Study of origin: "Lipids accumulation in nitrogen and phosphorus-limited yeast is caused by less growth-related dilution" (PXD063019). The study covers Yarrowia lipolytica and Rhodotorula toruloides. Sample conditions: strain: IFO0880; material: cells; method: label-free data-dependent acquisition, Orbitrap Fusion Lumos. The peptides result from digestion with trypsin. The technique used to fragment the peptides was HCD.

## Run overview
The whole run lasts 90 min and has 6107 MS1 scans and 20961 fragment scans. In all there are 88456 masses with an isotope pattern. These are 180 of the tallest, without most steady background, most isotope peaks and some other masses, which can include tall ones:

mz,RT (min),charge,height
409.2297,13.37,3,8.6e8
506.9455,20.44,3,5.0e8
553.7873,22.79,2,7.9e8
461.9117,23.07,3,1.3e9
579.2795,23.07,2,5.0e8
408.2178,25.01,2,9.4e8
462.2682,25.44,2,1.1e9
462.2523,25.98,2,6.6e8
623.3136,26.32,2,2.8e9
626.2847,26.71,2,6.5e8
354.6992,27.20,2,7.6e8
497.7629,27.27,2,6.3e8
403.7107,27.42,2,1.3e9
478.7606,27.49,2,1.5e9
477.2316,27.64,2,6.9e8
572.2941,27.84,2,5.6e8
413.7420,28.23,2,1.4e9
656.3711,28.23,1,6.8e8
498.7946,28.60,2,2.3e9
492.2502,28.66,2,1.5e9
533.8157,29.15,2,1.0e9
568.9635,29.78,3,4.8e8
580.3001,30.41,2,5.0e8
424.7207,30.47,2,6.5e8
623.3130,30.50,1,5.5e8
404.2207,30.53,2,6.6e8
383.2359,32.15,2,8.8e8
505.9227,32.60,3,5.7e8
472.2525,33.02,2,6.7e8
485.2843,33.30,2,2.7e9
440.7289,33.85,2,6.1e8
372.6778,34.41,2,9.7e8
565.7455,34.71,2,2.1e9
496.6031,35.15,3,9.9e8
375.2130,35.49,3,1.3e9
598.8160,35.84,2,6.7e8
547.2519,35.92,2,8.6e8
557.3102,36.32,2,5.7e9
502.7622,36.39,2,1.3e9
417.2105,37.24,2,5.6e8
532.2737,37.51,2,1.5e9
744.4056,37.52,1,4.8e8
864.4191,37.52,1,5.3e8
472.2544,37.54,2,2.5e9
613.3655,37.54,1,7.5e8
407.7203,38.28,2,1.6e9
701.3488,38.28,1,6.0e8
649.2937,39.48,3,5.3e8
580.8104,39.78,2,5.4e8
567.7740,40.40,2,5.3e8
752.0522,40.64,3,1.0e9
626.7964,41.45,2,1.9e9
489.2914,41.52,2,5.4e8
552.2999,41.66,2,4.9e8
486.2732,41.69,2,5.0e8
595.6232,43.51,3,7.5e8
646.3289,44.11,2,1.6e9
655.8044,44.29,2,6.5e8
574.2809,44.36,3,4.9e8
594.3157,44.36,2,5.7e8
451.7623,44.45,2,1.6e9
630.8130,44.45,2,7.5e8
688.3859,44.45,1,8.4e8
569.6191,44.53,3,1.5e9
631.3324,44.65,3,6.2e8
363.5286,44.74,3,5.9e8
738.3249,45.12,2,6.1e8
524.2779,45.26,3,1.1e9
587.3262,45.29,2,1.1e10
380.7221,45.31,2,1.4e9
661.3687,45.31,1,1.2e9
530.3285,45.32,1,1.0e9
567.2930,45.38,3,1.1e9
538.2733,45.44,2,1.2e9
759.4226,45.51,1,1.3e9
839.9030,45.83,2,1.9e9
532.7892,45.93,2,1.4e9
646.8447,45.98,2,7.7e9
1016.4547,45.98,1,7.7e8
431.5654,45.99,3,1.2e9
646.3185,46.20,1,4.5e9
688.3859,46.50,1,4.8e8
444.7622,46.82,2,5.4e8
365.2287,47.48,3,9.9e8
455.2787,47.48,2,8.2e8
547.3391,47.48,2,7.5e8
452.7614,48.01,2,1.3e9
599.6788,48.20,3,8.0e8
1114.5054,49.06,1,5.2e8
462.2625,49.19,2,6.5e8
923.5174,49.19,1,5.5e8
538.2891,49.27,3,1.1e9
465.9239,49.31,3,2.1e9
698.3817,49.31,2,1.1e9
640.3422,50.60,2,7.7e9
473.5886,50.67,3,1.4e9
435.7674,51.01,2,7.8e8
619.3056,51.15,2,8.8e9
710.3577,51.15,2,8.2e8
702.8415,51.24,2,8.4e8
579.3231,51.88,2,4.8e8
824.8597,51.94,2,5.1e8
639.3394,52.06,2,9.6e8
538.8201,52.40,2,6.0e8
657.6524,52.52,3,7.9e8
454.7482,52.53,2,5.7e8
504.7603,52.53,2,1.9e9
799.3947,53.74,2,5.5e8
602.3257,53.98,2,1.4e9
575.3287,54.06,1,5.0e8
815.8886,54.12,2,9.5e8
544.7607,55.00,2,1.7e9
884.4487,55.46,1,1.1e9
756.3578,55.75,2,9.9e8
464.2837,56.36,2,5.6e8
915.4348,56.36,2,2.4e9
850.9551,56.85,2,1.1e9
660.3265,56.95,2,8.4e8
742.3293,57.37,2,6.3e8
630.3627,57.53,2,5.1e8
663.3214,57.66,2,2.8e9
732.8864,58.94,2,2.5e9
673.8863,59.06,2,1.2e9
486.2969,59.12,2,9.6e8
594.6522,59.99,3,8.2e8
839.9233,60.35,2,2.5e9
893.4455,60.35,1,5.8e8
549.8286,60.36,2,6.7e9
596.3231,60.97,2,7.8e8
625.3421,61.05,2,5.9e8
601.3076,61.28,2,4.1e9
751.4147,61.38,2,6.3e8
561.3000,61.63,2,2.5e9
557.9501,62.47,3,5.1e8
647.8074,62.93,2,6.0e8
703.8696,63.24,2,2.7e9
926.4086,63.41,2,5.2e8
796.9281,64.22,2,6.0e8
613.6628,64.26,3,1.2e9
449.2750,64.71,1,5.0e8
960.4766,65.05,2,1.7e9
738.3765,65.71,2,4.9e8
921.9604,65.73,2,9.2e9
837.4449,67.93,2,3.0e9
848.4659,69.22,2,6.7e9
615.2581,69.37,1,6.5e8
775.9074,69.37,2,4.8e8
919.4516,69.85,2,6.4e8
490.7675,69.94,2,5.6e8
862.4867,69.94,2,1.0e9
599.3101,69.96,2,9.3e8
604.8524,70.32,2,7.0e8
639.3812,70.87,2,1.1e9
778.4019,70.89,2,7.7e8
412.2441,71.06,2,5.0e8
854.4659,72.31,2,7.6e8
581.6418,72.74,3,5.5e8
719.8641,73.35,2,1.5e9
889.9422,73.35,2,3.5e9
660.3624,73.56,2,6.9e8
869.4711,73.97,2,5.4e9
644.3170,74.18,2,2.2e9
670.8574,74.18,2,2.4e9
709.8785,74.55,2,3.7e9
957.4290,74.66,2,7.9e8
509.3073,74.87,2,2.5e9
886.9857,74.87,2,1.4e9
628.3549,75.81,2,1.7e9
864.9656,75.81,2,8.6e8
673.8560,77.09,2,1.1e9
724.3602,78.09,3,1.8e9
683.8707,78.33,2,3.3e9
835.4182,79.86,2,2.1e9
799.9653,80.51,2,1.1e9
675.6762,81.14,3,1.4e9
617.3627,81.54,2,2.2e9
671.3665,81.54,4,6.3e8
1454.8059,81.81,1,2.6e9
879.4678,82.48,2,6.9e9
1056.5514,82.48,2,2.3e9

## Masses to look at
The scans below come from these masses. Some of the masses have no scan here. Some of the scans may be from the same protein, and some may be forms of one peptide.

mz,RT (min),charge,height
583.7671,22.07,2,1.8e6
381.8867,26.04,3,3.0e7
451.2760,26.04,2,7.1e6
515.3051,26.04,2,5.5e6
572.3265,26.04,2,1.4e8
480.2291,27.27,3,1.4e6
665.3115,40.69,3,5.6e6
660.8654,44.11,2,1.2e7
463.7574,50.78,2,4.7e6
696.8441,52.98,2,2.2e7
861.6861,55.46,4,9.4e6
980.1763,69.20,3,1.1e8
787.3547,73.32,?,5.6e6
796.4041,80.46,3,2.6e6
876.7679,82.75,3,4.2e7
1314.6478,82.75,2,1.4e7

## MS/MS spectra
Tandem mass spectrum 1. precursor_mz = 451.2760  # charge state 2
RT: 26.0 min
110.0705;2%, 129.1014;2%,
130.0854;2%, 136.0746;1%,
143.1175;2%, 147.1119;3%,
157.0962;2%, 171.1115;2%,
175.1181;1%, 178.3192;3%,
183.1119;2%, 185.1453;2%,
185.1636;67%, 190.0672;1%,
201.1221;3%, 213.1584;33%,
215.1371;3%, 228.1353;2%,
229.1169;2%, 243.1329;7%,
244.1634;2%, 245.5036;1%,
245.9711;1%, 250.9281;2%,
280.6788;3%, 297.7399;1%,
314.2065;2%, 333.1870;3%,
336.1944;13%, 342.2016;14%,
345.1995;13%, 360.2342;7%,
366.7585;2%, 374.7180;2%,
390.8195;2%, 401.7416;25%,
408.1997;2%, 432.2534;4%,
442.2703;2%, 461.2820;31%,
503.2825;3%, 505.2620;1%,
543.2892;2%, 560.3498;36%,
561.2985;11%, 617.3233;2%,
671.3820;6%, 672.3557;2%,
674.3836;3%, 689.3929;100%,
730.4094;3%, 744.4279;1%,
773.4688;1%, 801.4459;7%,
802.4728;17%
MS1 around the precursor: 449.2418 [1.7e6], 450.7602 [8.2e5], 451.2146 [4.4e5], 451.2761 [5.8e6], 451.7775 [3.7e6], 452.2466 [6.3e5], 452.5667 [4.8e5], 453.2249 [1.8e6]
First choice: VLEVTGRK
ID confidence: high
From: Vacuolar proton pump subunit B (RHTO0S_20e00298g, A0A061BL90)
Labelled peaks: {"689.3929": "y(6)", "185.1636": "a(2)", "560.3498": "y(5)", "213.1584": "b(2)", "461.2820": "y(4)", "401.7416": "y(7)(2+)", "802.4728": "y(7)", "342.2016": "b(3)", "336.1944": "y(6)-18(2+)", "345.1995": "y(6)(2+)", "243.1329": "internal LE", "360.2342": "y(3)", "671.3820": "y(6)-18", "215.1371": "internal LE-28", "201.1221": "internal VT", "147.1119": "y(1)", "280.6788": "y(5)(2+)", "183.1119": "internal VT-18", "129.1014": "y(1)-18", "130.0854": "y(1)-17", "442.2703": "p-18(2+)", "314.2065": "a(3)", "229.1169": "internal EV"}

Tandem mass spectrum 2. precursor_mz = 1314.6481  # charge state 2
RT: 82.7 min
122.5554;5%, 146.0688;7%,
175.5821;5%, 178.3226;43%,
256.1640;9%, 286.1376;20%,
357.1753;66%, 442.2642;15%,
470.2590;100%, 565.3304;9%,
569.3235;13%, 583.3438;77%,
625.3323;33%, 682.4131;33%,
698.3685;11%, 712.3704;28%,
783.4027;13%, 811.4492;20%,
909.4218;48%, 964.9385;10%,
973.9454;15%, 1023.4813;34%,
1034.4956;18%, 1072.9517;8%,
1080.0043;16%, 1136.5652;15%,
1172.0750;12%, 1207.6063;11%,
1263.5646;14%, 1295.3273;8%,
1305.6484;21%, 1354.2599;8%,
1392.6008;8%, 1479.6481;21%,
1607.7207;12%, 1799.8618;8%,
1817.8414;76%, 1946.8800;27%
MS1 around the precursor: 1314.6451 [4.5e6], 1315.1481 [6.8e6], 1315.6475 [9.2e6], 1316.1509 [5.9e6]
First choice: DVAALIVEPIQSEGGDNHASPSFFK
ID confidence: high
From: 4-aminobutyrate aminotransferase (FGENESH: predicted gene_8.189, A0A0K3CHQ2)
Labelled peaks: {"470.2590": "b(5)", "583.3438": "b(6)", "1817.8414": "y(17)", "357.1753": "b(4)", "909.4218": "y(17)(2+)", "1023.4813": "y(19)(2+)", "625.3323": "y(5)", "682.4131": "b(7)", "712.3704": "y(6)", "1946.8800": "y(18)", "1305.6484": "p-18(2+)", "1479.6481": "y(14)", "286.1376": "b(3)", "811.4492": "b(8)", "1034.4956": "y(9)", "1080.0043": "y(20)(2+)", "973.9454": "y(18)(2+)", "1136.5652": "y(21)(2+)", "442.2642": "a(5)", "1263.5646": "y(12)", "783.4027": "y(7)", "1172.0750": "y(22)(2+)", "1607.7207": "y(15)", "1207.6063": "y(23)(2+)", "964.9385": "y(18)-18(2+)", "256.1640": "internal AAL", "565.3304": "b(6)-18", "1392.6008": "y(13)"}

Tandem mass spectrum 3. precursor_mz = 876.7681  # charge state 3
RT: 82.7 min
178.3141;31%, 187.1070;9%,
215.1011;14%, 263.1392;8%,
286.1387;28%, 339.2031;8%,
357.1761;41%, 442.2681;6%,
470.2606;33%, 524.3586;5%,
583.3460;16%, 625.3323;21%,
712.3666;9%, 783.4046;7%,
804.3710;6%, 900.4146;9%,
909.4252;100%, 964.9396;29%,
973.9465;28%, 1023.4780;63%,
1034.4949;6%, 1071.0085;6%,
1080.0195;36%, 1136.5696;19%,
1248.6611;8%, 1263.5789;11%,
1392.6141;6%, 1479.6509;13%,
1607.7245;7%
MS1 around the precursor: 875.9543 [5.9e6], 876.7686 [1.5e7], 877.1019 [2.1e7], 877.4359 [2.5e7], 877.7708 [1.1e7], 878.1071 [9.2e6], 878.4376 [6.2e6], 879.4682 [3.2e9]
Same neutral mass as scan 2, at another charge and at about the same time. Recurring here: scan 2's y(13), y(14), y(15), y(17)(2+), y(18)(2+), y(19)(2+), y(20)(2+) and y(21)(2+).
First choice: DVAALIVEPIQSEGGDNHASPSFFK
ID confidence: high
From: 4-aminobutyrate aminotransferase (FGENESH: predicted gene_8.189, A0A0K3CHQ2)
Labelled peaks: {"909.4252": "y(17)(2+)", "1023.4780": "y(19)(2+)", "357.1761": "b(4)", "1080.0195": "y(20)(2+)", "470.2606": "b(5)", "964.9396": "y(18)-18(2+)", "286.1387": "b(3)", "973.9465": "y(18)(2+)", "625.3323": "y(5)", "1136.5696": "y(21)(2+)", "583.3460": "b(6)", "215.1011": "b(2)", "1479.6509": "y(14)", "1263.5789": "y(12)", "712.3666": "y(6)", "187.1070": "a(2)", "900.4146": "y(17)-18(2+)", "339.2031": "internal PIQ", "783.4046": "y(7)", "1607.7245": "y(15)", "1034.4949": "y(9)", "1392.6141": "y(13)", "804.3710": "y(15)(2+)", "442.2681": "a(5)", "1071.0085": "y(20)-18(2+)"}

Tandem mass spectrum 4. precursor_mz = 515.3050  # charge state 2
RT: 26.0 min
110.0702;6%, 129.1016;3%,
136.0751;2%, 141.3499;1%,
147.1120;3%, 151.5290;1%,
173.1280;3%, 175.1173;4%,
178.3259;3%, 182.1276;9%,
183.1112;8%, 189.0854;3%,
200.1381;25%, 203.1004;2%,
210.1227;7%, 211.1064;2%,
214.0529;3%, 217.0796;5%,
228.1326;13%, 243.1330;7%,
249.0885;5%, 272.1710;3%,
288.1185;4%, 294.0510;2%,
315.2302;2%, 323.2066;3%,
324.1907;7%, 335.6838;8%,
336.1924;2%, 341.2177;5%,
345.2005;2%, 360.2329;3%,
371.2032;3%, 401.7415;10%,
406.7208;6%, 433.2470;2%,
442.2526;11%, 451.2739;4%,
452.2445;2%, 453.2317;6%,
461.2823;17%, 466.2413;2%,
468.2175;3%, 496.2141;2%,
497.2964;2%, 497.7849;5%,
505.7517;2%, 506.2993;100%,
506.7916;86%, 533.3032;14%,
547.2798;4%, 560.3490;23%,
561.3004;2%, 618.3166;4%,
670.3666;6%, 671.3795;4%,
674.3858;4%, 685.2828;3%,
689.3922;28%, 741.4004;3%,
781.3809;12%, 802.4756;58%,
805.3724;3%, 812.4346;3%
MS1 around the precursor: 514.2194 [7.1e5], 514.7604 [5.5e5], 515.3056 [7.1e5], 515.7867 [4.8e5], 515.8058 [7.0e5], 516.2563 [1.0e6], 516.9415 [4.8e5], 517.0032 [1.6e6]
Relative to scan 1, this peptide measures about 128.06 Da heavier. The two peak together, so the shorter may have broken off the longer in the ion source. The peaks in common include scan 1's y(1), y(3), y(4), y(5), y(6), y(6)(2+), y(7) and y(7)(2+). Shifted by that mass: scan 1's b(2) to 341.2177 (b(3) here).
First choice: QVLEVTGRK
ID confidence: high
From: Vacuolar proton pump subunit B (RHTO0S_20e00298g, A0A061BL90)
Labelled peaks: {"506.2993": "p-18(2+)", "506.7916": "p-17(2+)", "802.4756": "y(7)", "689.3922": "y(6)", "200.1381": "a(2)", "560.3490": "y(5)", "461.2823": "y(4)", "228.1326": "b(2)", "442.2526": "b(8)(2+)", "401.7415": "y(7)(2+)", "210.1227": "b(2)-18", "324.1907": "b(3)-17", "243.1330": "internal LE", "453.2317": "b(4)-17", "341.2177": "b(3)", "451.2739": "y(8)(2+)", "671.3795": "y(6)-18", "129.1016": "y(1)-18", "360.2329": "y(3)", "323.2066": "b(3)-18", "147.1120": "y(1)", "336.1924": "y(6)-18(2+)", "211.1064": "b(2)-17", "433.2470": "b(8)-18(2+)", "452.2445": "b(4)-18", "345.2005": "y(6)(2+)"}

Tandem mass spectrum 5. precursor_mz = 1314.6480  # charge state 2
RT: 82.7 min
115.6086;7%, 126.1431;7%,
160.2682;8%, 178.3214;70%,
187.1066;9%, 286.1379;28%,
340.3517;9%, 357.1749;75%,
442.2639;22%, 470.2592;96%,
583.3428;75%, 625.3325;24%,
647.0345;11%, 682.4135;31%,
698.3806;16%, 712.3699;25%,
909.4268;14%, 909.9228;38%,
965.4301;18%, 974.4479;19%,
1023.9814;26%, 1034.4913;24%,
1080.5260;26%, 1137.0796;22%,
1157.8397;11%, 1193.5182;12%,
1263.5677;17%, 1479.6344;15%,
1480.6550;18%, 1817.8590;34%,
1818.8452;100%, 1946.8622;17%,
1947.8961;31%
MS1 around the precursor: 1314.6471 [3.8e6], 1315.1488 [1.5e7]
The same precursor as scan 2 and at about the same time. Shared peaks include scan 2's y(5), y(6), y(9), y(12), y(14), y(17), y(17)(2+) and y(18).
First choice: DVAALIVEPIQSEGGDNHASPSFFK
ID confidence: fairly high
From: 4-aminobutyrate aminotransferase (FGENESH: predicted gene_8.189, A0A0K3CHQ2)
Labelled peaks: {"470.2592": "b(5)", "357.1749": "b(4)", "583.3428": "b(6)", "1817.8590": "y(17)", "682.4135": "b(7)", "286.1379": "b(3)", "712.3699": "y(6)", "625.3325": "y(5)", "1034.4913": "y(9)", "442.2639": "a(5)", "965.4301": "y(18)-17(2+)", "1946.8622": "y(18)", "1263.5677": "y(12)", "1479.6344": "y(14)", "909.4268": "y(17)(2+)", "187.1066": "a(2)"}

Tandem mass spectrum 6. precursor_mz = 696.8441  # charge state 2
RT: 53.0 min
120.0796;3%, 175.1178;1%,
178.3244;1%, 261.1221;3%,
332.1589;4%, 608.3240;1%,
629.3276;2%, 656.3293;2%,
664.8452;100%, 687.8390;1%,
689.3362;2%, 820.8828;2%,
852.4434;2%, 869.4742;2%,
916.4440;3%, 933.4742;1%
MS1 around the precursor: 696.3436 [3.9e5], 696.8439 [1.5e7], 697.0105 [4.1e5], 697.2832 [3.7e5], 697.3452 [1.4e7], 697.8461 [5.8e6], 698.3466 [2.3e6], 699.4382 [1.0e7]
First choice: [Acetyl]-AFAQPFPM[Oxidation]NRR
ID confidence: fairly high
From: BY PROTMAP: gi|647395273|emb|CDR36563.1| RHTO0S02e03840g1_1 [Rhodosporidium toruloides] (FGENESH: predicted gene_8.389, A0A0K3CI80)
Labelled peaks: {"664.8452": "p-64(2+)", "332.1589": "b(3)", "261.1221": "b(2)", "916.4440": "y(7)-17", "120.0796": "Imm-F", "869.4742": "y(7)-64", "687.8390": "p-18(2+)", "175.1178": "y(1)", "933.4742": "y(7)"}

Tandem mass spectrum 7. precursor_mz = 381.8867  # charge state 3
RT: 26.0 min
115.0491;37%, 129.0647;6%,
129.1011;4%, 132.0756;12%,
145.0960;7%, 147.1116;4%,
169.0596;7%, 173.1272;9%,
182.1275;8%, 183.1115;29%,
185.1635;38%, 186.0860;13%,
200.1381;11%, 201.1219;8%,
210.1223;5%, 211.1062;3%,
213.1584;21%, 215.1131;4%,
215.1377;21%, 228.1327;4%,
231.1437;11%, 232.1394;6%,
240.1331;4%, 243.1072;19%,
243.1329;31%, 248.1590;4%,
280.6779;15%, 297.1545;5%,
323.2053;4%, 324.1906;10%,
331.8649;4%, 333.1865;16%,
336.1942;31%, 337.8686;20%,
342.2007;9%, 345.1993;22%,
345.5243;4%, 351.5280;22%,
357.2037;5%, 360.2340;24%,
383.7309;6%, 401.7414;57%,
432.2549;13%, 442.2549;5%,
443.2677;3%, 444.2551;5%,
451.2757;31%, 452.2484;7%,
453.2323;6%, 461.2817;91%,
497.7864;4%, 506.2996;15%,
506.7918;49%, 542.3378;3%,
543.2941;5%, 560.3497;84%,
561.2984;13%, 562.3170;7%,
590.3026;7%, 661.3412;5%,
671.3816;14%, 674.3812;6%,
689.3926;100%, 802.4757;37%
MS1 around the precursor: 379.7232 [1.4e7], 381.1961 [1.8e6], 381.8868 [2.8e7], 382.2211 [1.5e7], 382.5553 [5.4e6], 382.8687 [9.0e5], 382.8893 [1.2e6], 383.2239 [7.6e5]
Against scan 4, this peptide measures about 114.04 Da heavier. The two peak together, so the shorter may have broken off the longer in the ion source. The peaks in common include scan 4's y(3), y(4), y(5), y(6), y(6)(2+), y(7), y(7)(2+) and y(8)(2+).
First choice: GGQVLEVTGRK
ID confidence: high
From: Vacuolar proton pump subunit B (RHTO0S_20e00298g, A0A061BL90)
Labelled peaks: {"689.3926": "y(6)", "461.2817": "y(4)", "560.3497": "y(5)", "401.7414": "y(7)(2+)", "506.7918": "y(9)-17(2+)", "185.1635": "internal VL-28", "115.0491": "b(2)", "802.4757": "y(7)", "451.2757": "y(8)(2+)", "336.1942": "y(6)-18(2+)", "243.1329": "internal LE", "183.1115": "internal VT-18", "360.2340": "y(3)", "345.1993": "y(6)(2+)", "215.1377": "internal LE-28", "213.1584": "internal VL", "243.1072": "b(3)", "506.2996": "y(9)-18(2+)", "280.6779": "y(5)(2+)", "671.3816": "y(6)-18", "186.0860": "internal GQ", "200.1381": "internal QV-28", "231.1437": "y(4)(2+)", "324.1906": "internal VLE-18", "173.1272": "internal VT-28", "342.2007": "internal VLE", "201.1219": "internal VT", "444.2551": "y(4)-17", "228.1327": "internal QV", "129.1011": "y(1)-18", "147.1116": "y(1)", "215.1131": "a(3)", "443.2677": "y(4)-18", "542.3378": "y(5)-18"}

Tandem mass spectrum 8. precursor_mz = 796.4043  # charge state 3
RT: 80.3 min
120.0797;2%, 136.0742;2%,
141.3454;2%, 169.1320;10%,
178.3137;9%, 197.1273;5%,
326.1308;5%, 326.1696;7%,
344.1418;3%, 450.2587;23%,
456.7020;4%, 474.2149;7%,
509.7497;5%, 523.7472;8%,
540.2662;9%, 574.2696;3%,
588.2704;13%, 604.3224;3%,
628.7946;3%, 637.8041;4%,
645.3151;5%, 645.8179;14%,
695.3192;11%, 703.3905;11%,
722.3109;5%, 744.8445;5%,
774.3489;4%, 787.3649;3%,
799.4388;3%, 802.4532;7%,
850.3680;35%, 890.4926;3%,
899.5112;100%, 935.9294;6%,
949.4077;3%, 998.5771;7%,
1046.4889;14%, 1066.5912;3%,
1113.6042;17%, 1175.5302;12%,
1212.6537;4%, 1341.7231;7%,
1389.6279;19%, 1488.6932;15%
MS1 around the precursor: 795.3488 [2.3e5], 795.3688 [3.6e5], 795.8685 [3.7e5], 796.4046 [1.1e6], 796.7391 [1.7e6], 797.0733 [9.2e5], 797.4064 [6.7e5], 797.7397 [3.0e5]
First choice: GTYREDQPVEVDVPVVNALMR
ID confidence: high
From: BY PROTMAP: gi|472582692|gb|EMS20370.1| pentatricopeptide repeat protein [Rhodosporidium toruloides NP11] gi|647398986|emb|CDR43350.1| RHTO0S08e00386g1_1 [Rhodosporidium toruloides] (FGENESH: predicted gene_5.269, A0A0K3CD92)
Labelled peaks: {"899.5112": "y(8)", "850.3680": "b(7)", "450.2587": "y(8)(2+)", "1389.6279": "b(12)", "1113.6042": "y(10)", "1488.6932": "b(13)", "1046.4889": "b(9)", "588.2704": "b(10)(2+)", "1175.5302": "b(10)", "703.3905": "y(6)", "695.3192": "b(12)(2+)", "169.1320": "internal PV-28", "540.2662": "internal PVEVD", "523.7472": "b(9)(2+)", "1341.7231": "y(12)", "998.5771": "y(9)", "474.2149": "b(8)(2+)", "326.1696": "internal PVE", "802.4532": "y(7)", "722.3109": "b(6)", "197.1273": "internal PV", "744.8445": "b(13)(2+)", "637.8041": "b(11)(2+)", "604.3224": "y(5)", "344.1418": "internal EVD", "628.7946": "b(11)-18(2+)", "136.0742": "Imm-Y"}

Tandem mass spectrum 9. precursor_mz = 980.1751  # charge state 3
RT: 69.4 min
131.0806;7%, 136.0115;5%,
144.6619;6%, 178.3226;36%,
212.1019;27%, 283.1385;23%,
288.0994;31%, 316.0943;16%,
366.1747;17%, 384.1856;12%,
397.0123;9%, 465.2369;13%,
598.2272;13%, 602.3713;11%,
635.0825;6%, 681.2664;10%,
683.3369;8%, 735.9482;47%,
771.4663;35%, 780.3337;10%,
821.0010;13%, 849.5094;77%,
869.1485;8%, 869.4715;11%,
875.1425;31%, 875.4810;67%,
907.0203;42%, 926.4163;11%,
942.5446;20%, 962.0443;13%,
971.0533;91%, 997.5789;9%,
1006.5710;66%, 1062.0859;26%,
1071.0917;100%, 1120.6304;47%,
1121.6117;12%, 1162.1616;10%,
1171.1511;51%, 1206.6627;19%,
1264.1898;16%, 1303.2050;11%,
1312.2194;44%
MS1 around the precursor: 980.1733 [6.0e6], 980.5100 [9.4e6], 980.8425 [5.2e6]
First choice: SC[Nethylmaleimide]PNATVEAGADGVAPVAPVPVAARPLGAR
ID confidence: fairly high
From: BY PROTMAP: gi|647395273|emb|CDR36563.1| RHTO0S02e03840g1_1 [Rhodosporidium toruloides] (FGENESH: predicted gene_8.389, A0A0K3CI80)
Labelled peaks: {"1071.0917": "y(23)(2+)", "971.0533": "y(21)(2+)", "849.5094": "y(18)(2+)", "875.4810": "y(28)(3+) 13C", "1006.5710": "y(22)(2+)", "1171.1511": "y(25)(2+)", "1120.6304": "y(24)(2+)", "735.9482": "y(15)(2+)", "1312.2194": "y(28)(2+)", "907.0203": "y(19)(2+)", "771.4663": "y(16)(2+)", "875.1425": "y(28)(3+)", "288.0994": "a(2)", "212.1019": "internal PN", "1062.0859": "y(23)-18(2+)", "283.1385": "internal PNA", "942.5446": "y(20)(2+)", "1206.6627": "y(26)(2+)", "316.0943": "b(2)", "598.2272": "b(5)", "821.0010": "y(17)(2+)", "962.0443": "y(21)-18(2+)", "384.1856": "internal PNAT", "1303.2050": "y(28)-18(2+)", "602.3713": "y(12)(2+)", "681.2664": "b(6)-18", "780.3337": "b(7)-18"}

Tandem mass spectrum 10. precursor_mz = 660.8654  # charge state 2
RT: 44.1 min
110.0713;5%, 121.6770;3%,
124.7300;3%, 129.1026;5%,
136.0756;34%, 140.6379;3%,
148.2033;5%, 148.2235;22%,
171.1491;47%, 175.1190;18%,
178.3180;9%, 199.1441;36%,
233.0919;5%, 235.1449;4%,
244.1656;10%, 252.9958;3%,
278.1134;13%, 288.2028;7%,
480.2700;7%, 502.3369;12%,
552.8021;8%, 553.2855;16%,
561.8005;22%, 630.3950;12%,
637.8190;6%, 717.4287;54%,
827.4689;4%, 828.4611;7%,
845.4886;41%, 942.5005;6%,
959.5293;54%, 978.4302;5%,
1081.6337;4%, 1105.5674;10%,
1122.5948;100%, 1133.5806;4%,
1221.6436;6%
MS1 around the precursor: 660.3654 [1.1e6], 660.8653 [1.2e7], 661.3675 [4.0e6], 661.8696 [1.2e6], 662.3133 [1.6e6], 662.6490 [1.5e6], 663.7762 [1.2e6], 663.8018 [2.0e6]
First choice: VVYNQSQTLLR
ID confidence: high
From: RHTO0S06e08042g1_1 (RHTO0S_06e08042g, A0A061B2R3)
Labelled peaks: {"1122.5948": "y(9)", "959.5293": "y(8)", "717.4287": "y(6)", "171.1491": "a(2)", "845.4886": "y(7)", "199.1441": "b(2)", "136.0756": "Imm-Y", "561.8005": "y(9)(2+)", "175.1190": "y(1)", "553.2855": "y(9)-17(2+)", "278.1134": "internal YN", "630.3950": "y(5)", "502.3369": "y(4)", "1105.5674": "y(9)-17", "552.8021": "y(9)-18(2+)", "480.2700": "y(8)(2+)", "828.4611": "y(7)-17", "288.2028": "y(2)", "942.5005": "y(8)-17", "827.4689": "y(7)-18"}

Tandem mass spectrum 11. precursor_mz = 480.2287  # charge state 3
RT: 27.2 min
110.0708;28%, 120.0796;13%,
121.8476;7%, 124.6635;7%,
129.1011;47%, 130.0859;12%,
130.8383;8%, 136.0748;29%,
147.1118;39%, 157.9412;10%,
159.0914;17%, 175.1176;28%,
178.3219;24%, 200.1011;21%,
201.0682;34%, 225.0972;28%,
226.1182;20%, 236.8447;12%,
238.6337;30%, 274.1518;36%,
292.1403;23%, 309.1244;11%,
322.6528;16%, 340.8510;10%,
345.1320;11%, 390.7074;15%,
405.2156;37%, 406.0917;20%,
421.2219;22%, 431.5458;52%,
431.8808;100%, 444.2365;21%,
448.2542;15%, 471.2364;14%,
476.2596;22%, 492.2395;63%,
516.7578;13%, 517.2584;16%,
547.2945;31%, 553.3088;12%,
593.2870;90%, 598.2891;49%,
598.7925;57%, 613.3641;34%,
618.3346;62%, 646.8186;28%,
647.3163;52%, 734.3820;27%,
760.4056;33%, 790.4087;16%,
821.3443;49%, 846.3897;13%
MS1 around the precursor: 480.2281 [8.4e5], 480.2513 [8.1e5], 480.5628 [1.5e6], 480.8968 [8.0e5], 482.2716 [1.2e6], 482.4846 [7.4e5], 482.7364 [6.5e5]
First choice: PGHIAAAC[Nethylmaleimide]TSTER
ID confidence: high
From: BY PROTMAP: gi|647395273|emb|CDR36563.1| RHTO0S02e03840g1_1 [Rhodosporidium toruloides] (FGENESH: predicted gene_8.389, A0A0K3CI80)
Labelled peaks: {"593.2870": "y(5)", "492.2395": "y(4)", "618.3346": "b(7)", "821.3443": "y(6)", "274.1518": "b(6)(2+)", "547.2945": "b(6)", "238.6337": "b(5)(2+)", "110.0708": "Imm-H", "175.1176": "y(1)", "292.1403": "b(3)", "476.2596": "b(5)", "846.3897": "b(8)"}

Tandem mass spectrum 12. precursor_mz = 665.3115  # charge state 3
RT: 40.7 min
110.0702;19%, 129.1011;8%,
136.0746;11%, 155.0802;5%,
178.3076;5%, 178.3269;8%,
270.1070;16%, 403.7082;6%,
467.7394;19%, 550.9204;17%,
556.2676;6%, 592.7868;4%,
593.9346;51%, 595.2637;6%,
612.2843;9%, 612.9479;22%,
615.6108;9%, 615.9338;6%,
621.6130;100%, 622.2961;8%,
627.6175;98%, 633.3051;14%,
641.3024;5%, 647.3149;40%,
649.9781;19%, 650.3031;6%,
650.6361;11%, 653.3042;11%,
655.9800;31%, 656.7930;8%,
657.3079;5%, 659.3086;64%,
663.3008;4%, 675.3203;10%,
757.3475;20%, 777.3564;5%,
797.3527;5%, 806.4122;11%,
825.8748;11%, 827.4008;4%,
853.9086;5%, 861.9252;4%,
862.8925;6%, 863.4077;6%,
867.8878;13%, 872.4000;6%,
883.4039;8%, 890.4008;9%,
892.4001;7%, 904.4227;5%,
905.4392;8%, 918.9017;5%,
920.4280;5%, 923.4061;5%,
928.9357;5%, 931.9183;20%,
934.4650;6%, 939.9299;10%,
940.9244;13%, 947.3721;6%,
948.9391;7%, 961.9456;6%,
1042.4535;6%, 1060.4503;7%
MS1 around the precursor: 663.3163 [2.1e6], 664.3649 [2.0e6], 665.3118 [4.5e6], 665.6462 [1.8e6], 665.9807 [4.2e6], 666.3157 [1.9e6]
First choice: no reliable match

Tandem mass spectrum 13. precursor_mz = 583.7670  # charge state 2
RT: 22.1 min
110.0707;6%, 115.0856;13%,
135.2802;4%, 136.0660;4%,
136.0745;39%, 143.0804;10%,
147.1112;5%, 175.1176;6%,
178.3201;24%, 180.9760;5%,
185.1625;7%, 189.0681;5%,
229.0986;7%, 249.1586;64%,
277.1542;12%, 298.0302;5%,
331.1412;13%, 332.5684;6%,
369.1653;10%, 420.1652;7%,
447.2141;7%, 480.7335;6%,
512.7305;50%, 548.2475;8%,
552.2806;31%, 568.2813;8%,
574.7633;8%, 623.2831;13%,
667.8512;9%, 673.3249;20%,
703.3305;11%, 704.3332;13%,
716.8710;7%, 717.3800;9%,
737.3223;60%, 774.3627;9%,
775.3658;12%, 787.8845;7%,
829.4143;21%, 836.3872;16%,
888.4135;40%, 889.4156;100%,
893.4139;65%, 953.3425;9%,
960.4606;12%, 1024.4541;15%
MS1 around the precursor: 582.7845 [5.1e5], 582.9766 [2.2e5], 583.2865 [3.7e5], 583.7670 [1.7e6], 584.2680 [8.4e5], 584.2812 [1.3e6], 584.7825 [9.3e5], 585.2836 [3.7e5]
First choice: AAMGVNM[Oxidation]ETAR
ID confidence: high
From: Vacuolar proton pump subunit B (RHTO0S_20e00298g, A0A061BL90)
Labelled peaks: {"893.4139": "y(8)", "737.3223": "y(6)", "512.7305": "y(9)(2+)", "829.4143": "y(8)-64", "673.3249": "y(6)-64", "836.3872": "y(7)", "1024.4541": "y(9)", "331.1412": "b(4)", "623.2831": "y(5)", "115.0856": "a(2)", "960.4606": "y(9)-64", "369.1653": "y(6)(2+)", "143.0804": "b(2)", "574.7633": "p-18(2+)", "548.2475": "y(10)(2+)", "447.2141": "y(8)(2+)", "480.7335": "y(9)-64(2+)", "175.1176": "y(1)"}

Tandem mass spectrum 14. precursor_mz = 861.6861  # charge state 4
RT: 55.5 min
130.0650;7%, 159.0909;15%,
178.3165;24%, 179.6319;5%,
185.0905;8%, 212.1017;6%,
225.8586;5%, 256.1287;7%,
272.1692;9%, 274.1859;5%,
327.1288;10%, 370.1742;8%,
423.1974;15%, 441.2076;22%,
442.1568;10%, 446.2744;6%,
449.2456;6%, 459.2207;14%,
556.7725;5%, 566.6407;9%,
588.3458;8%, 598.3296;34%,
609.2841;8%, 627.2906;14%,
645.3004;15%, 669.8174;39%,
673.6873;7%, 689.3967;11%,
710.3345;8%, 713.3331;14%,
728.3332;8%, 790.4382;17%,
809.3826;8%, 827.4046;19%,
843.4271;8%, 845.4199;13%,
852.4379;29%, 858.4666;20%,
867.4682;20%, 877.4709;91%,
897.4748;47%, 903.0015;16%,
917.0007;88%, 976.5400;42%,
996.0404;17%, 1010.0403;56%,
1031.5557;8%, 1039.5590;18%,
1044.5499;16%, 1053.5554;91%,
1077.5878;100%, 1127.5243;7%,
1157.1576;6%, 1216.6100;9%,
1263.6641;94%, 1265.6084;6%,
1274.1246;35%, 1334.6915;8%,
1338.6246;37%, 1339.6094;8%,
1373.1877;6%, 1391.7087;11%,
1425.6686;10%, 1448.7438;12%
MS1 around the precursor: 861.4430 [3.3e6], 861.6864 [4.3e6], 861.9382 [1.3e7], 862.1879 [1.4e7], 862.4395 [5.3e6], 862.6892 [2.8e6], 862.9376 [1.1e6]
First choice: ATSPRPSRPALSPVNTTVWSPNDDPTTPTGAPR
ID confidence: fairly high
From: RHTO0S05e04038g1_1 (RHTO0S_05e04038g, A0A061ASA4)
Labelled peaks: {"1053.5554": "b(20)(2+)", "917.0007": "b(18)(2+)", "1010.0403": "b(19)(2+)", "897.4748": "y(9)", "669.8174": "y(13)(2+)", "1338.6246": "y(13)", "1274.1246": "b(24)(2+)", "598.3296": "y(6)", "858.4666": "b(17)-18(2+)", "867.4682": "b(17)(2+)", "1044.5499": "b(20)-18(2+)", "159.0909": "Imm-W", "713.3331": "y(14)(2+)", "442.1568": "internal PNDD", "327.1288": "internal PND", "1425.6686": "y(14)", "272.1692": "y(2)", "1216.6100": "b(23)(2+)", "185.0905": "internal SP", "673.6873": "b(19)(3+)", "1127.5243": "y(11)", "256.1287": "internal PTG", "1373.1877": "b(26)(2+)", "449.2456": "y(9)(2+)", "212.1017": "internal PN", "1265.6084": "b(24)-17(2+)"}

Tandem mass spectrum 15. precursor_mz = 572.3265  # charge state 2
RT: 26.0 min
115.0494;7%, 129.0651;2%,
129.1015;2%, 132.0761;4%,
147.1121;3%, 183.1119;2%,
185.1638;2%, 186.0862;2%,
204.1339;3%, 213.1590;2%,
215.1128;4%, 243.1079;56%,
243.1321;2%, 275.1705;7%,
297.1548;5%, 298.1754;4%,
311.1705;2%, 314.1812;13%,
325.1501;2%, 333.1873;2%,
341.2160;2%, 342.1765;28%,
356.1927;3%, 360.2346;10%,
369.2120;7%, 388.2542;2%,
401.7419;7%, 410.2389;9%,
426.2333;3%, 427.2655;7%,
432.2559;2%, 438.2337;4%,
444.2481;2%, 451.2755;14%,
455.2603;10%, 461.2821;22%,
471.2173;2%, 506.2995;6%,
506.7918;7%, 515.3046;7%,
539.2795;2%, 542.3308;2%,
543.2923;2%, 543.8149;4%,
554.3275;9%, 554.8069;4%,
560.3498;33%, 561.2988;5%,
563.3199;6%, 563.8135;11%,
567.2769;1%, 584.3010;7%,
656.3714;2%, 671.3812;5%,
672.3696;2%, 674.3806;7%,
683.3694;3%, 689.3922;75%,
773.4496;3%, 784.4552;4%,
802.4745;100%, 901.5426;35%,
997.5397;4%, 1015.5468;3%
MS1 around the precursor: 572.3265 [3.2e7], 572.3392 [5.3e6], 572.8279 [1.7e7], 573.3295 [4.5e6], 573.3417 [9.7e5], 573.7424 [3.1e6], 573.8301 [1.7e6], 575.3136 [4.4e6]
Same neutral mass as scan 7, in a different charge state and at about the same time. Recurring here: that scan's y(1), y(3), y(4), y(5), y(6), y(7), y(7)(2+) and y(8)(2+).
First choice: GGQVLEVTGRK
ID confidence: high
From: Vacuolar proton pump subunit B (RHTO0S_20e00298g, A0A061BL90)
Labelled peaks: {"802.4745": "y(7)", "689.3922": "y(6)", "243.1079": "b(3)", "901.5426": "y(8)", "560.3498": "y(5)", "342.1765": "b(4)", "461.2821": "y(4)", "451.2755": "y(8)(2+)", "314.1812": "a(4)", "563.8135": "p-17(2+)", "360.2346": "y(3)", "455.2603": "b(5)", "401.7419": "y(7)(2+)", "506.7918": "y(9)-17(2+)", "427.2655": "a(5)", "584.3010": "b(6)", "515.3046": "y(9)(2+)", "115.0494": "b(2)", "563.3199": "p-18(2+)", "506.2995": "y(9)-18(2+)", "671.3812": "y(6)-18", "543.8149": "y(10)(2+)", "215.1128": "a(3)", "438.2337": "b(5)-17", "997.5397": "b(10)", "147.1121": "y(1)", "683.3694": "b(7)", "325.1501": "b(4)-17", "243.1321": "internal LE", "186.0862": "internal GQ", "129.1015": "y(1)-18", "213.1590": "internal VL", "185.1638": "internal VL-28", "672.3696": "y(6)-17", "341.2160": "internal QVL", "567.2769": "b(6)-17"}

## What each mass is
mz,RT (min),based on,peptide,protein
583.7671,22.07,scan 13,AAMGVNM[Oxidation]ETAR,Vacuolar proton pump subunit B (A0A061BL90)
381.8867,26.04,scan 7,GGQVLEVTGRK,Vacuolar proton pump subunit B (A0A061BL90)
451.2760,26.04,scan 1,VLEVTGRK,Vacuolar proton pump subunit B (A0A061BL90)
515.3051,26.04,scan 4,QVLEVTGRK,Vacuolar proton pump subunit B (A0A061BL90)
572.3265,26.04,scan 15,GGQVLEVTGRK,Vacuolar proton pump subunit B (A0A061BL90)
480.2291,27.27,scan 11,PGHIAAAC[Nethylmaleimide]TSTER,BY PROTMAP: gi|647395273|emb|CDR36563.1| RHTO0S02e03840g1_1 [Rhodosporidium toruloides] (A0A0K3CI80)
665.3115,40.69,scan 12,unassigned,-
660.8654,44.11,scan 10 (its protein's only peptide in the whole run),VVYNQSQTLLR,RHTO0S06e08042g1_1 (A0A061B2R3) (rests on one peptide)
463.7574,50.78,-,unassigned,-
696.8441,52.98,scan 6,[Acetyl]-AFAQPFPM[Oxidation]NRR,BY PROTMAP: gi|647395273|emb|CDR36563.1| RHTO0S02e03840g1_1 [Rhodosporidium toruloides] (A0A0K3CI80)
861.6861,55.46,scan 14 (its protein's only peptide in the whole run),ATSPRPSRPALSPVNTTVWSPNDDPTTPTGAPR,RHTO0S05e04038g1_1 (A0A061ASA4) (rests on one peptide)
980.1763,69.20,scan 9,SC[Nethylmaleimide]PNATVEAGADGVAPVAPVPVAARPLGAR,BY PROTMAP: gi|647395273|emb|CDR36563.1| RHTO0S02e03840g1_1 [Rhodosporidium toruloides] (A0A0K3CI80)
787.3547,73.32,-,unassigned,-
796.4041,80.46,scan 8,GTYREDQPVEVDVPVVNALMR,BY PROTMAP: gi|472582692|gb|EMS20370.1| pentatricopeptide repeat protein [Rhodosporidium toruloides NP11] gi|647398986|emb|CDR43350.1| RHTO0S08e00386g1_1 [Rhodosporidium toruloides] (A0A0K3CD92)
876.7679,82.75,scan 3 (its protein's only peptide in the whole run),DVAALIVEPIQSEGGDNHASPSFFK,4-aminobutyrate aminotransferase (A0A0K3CHQ2) (rests on one peptide)
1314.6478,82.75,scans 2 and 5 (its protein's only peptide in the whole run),DVAALIVEPIQSEGGDNHASPSFFK,4-aminobutyrate aminotransferase (A0A0K3CHQ2) (rests on one peptide)

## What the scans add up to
- Scans 1, 4, 7, 13 and 15: 4 peptides of Vacuolar proton pump subunit B (RHTO0S_20e00298g, A0A061BL90). These scans cover residues 69-79 and 229-239 of its 517 residues.
- Scans 6, 9 and 11: 3 peptides of BY PROTMAP: gi|647395273|emb|CDR36563.1| RHTO0S02e03840g1_1 [Rhodosporidium toruloides] (FGENESH: predicted gene_8.389, A0A0K3CI80). These scans cover residues 2-12, 20-32 and 99-128 of its 214 residues.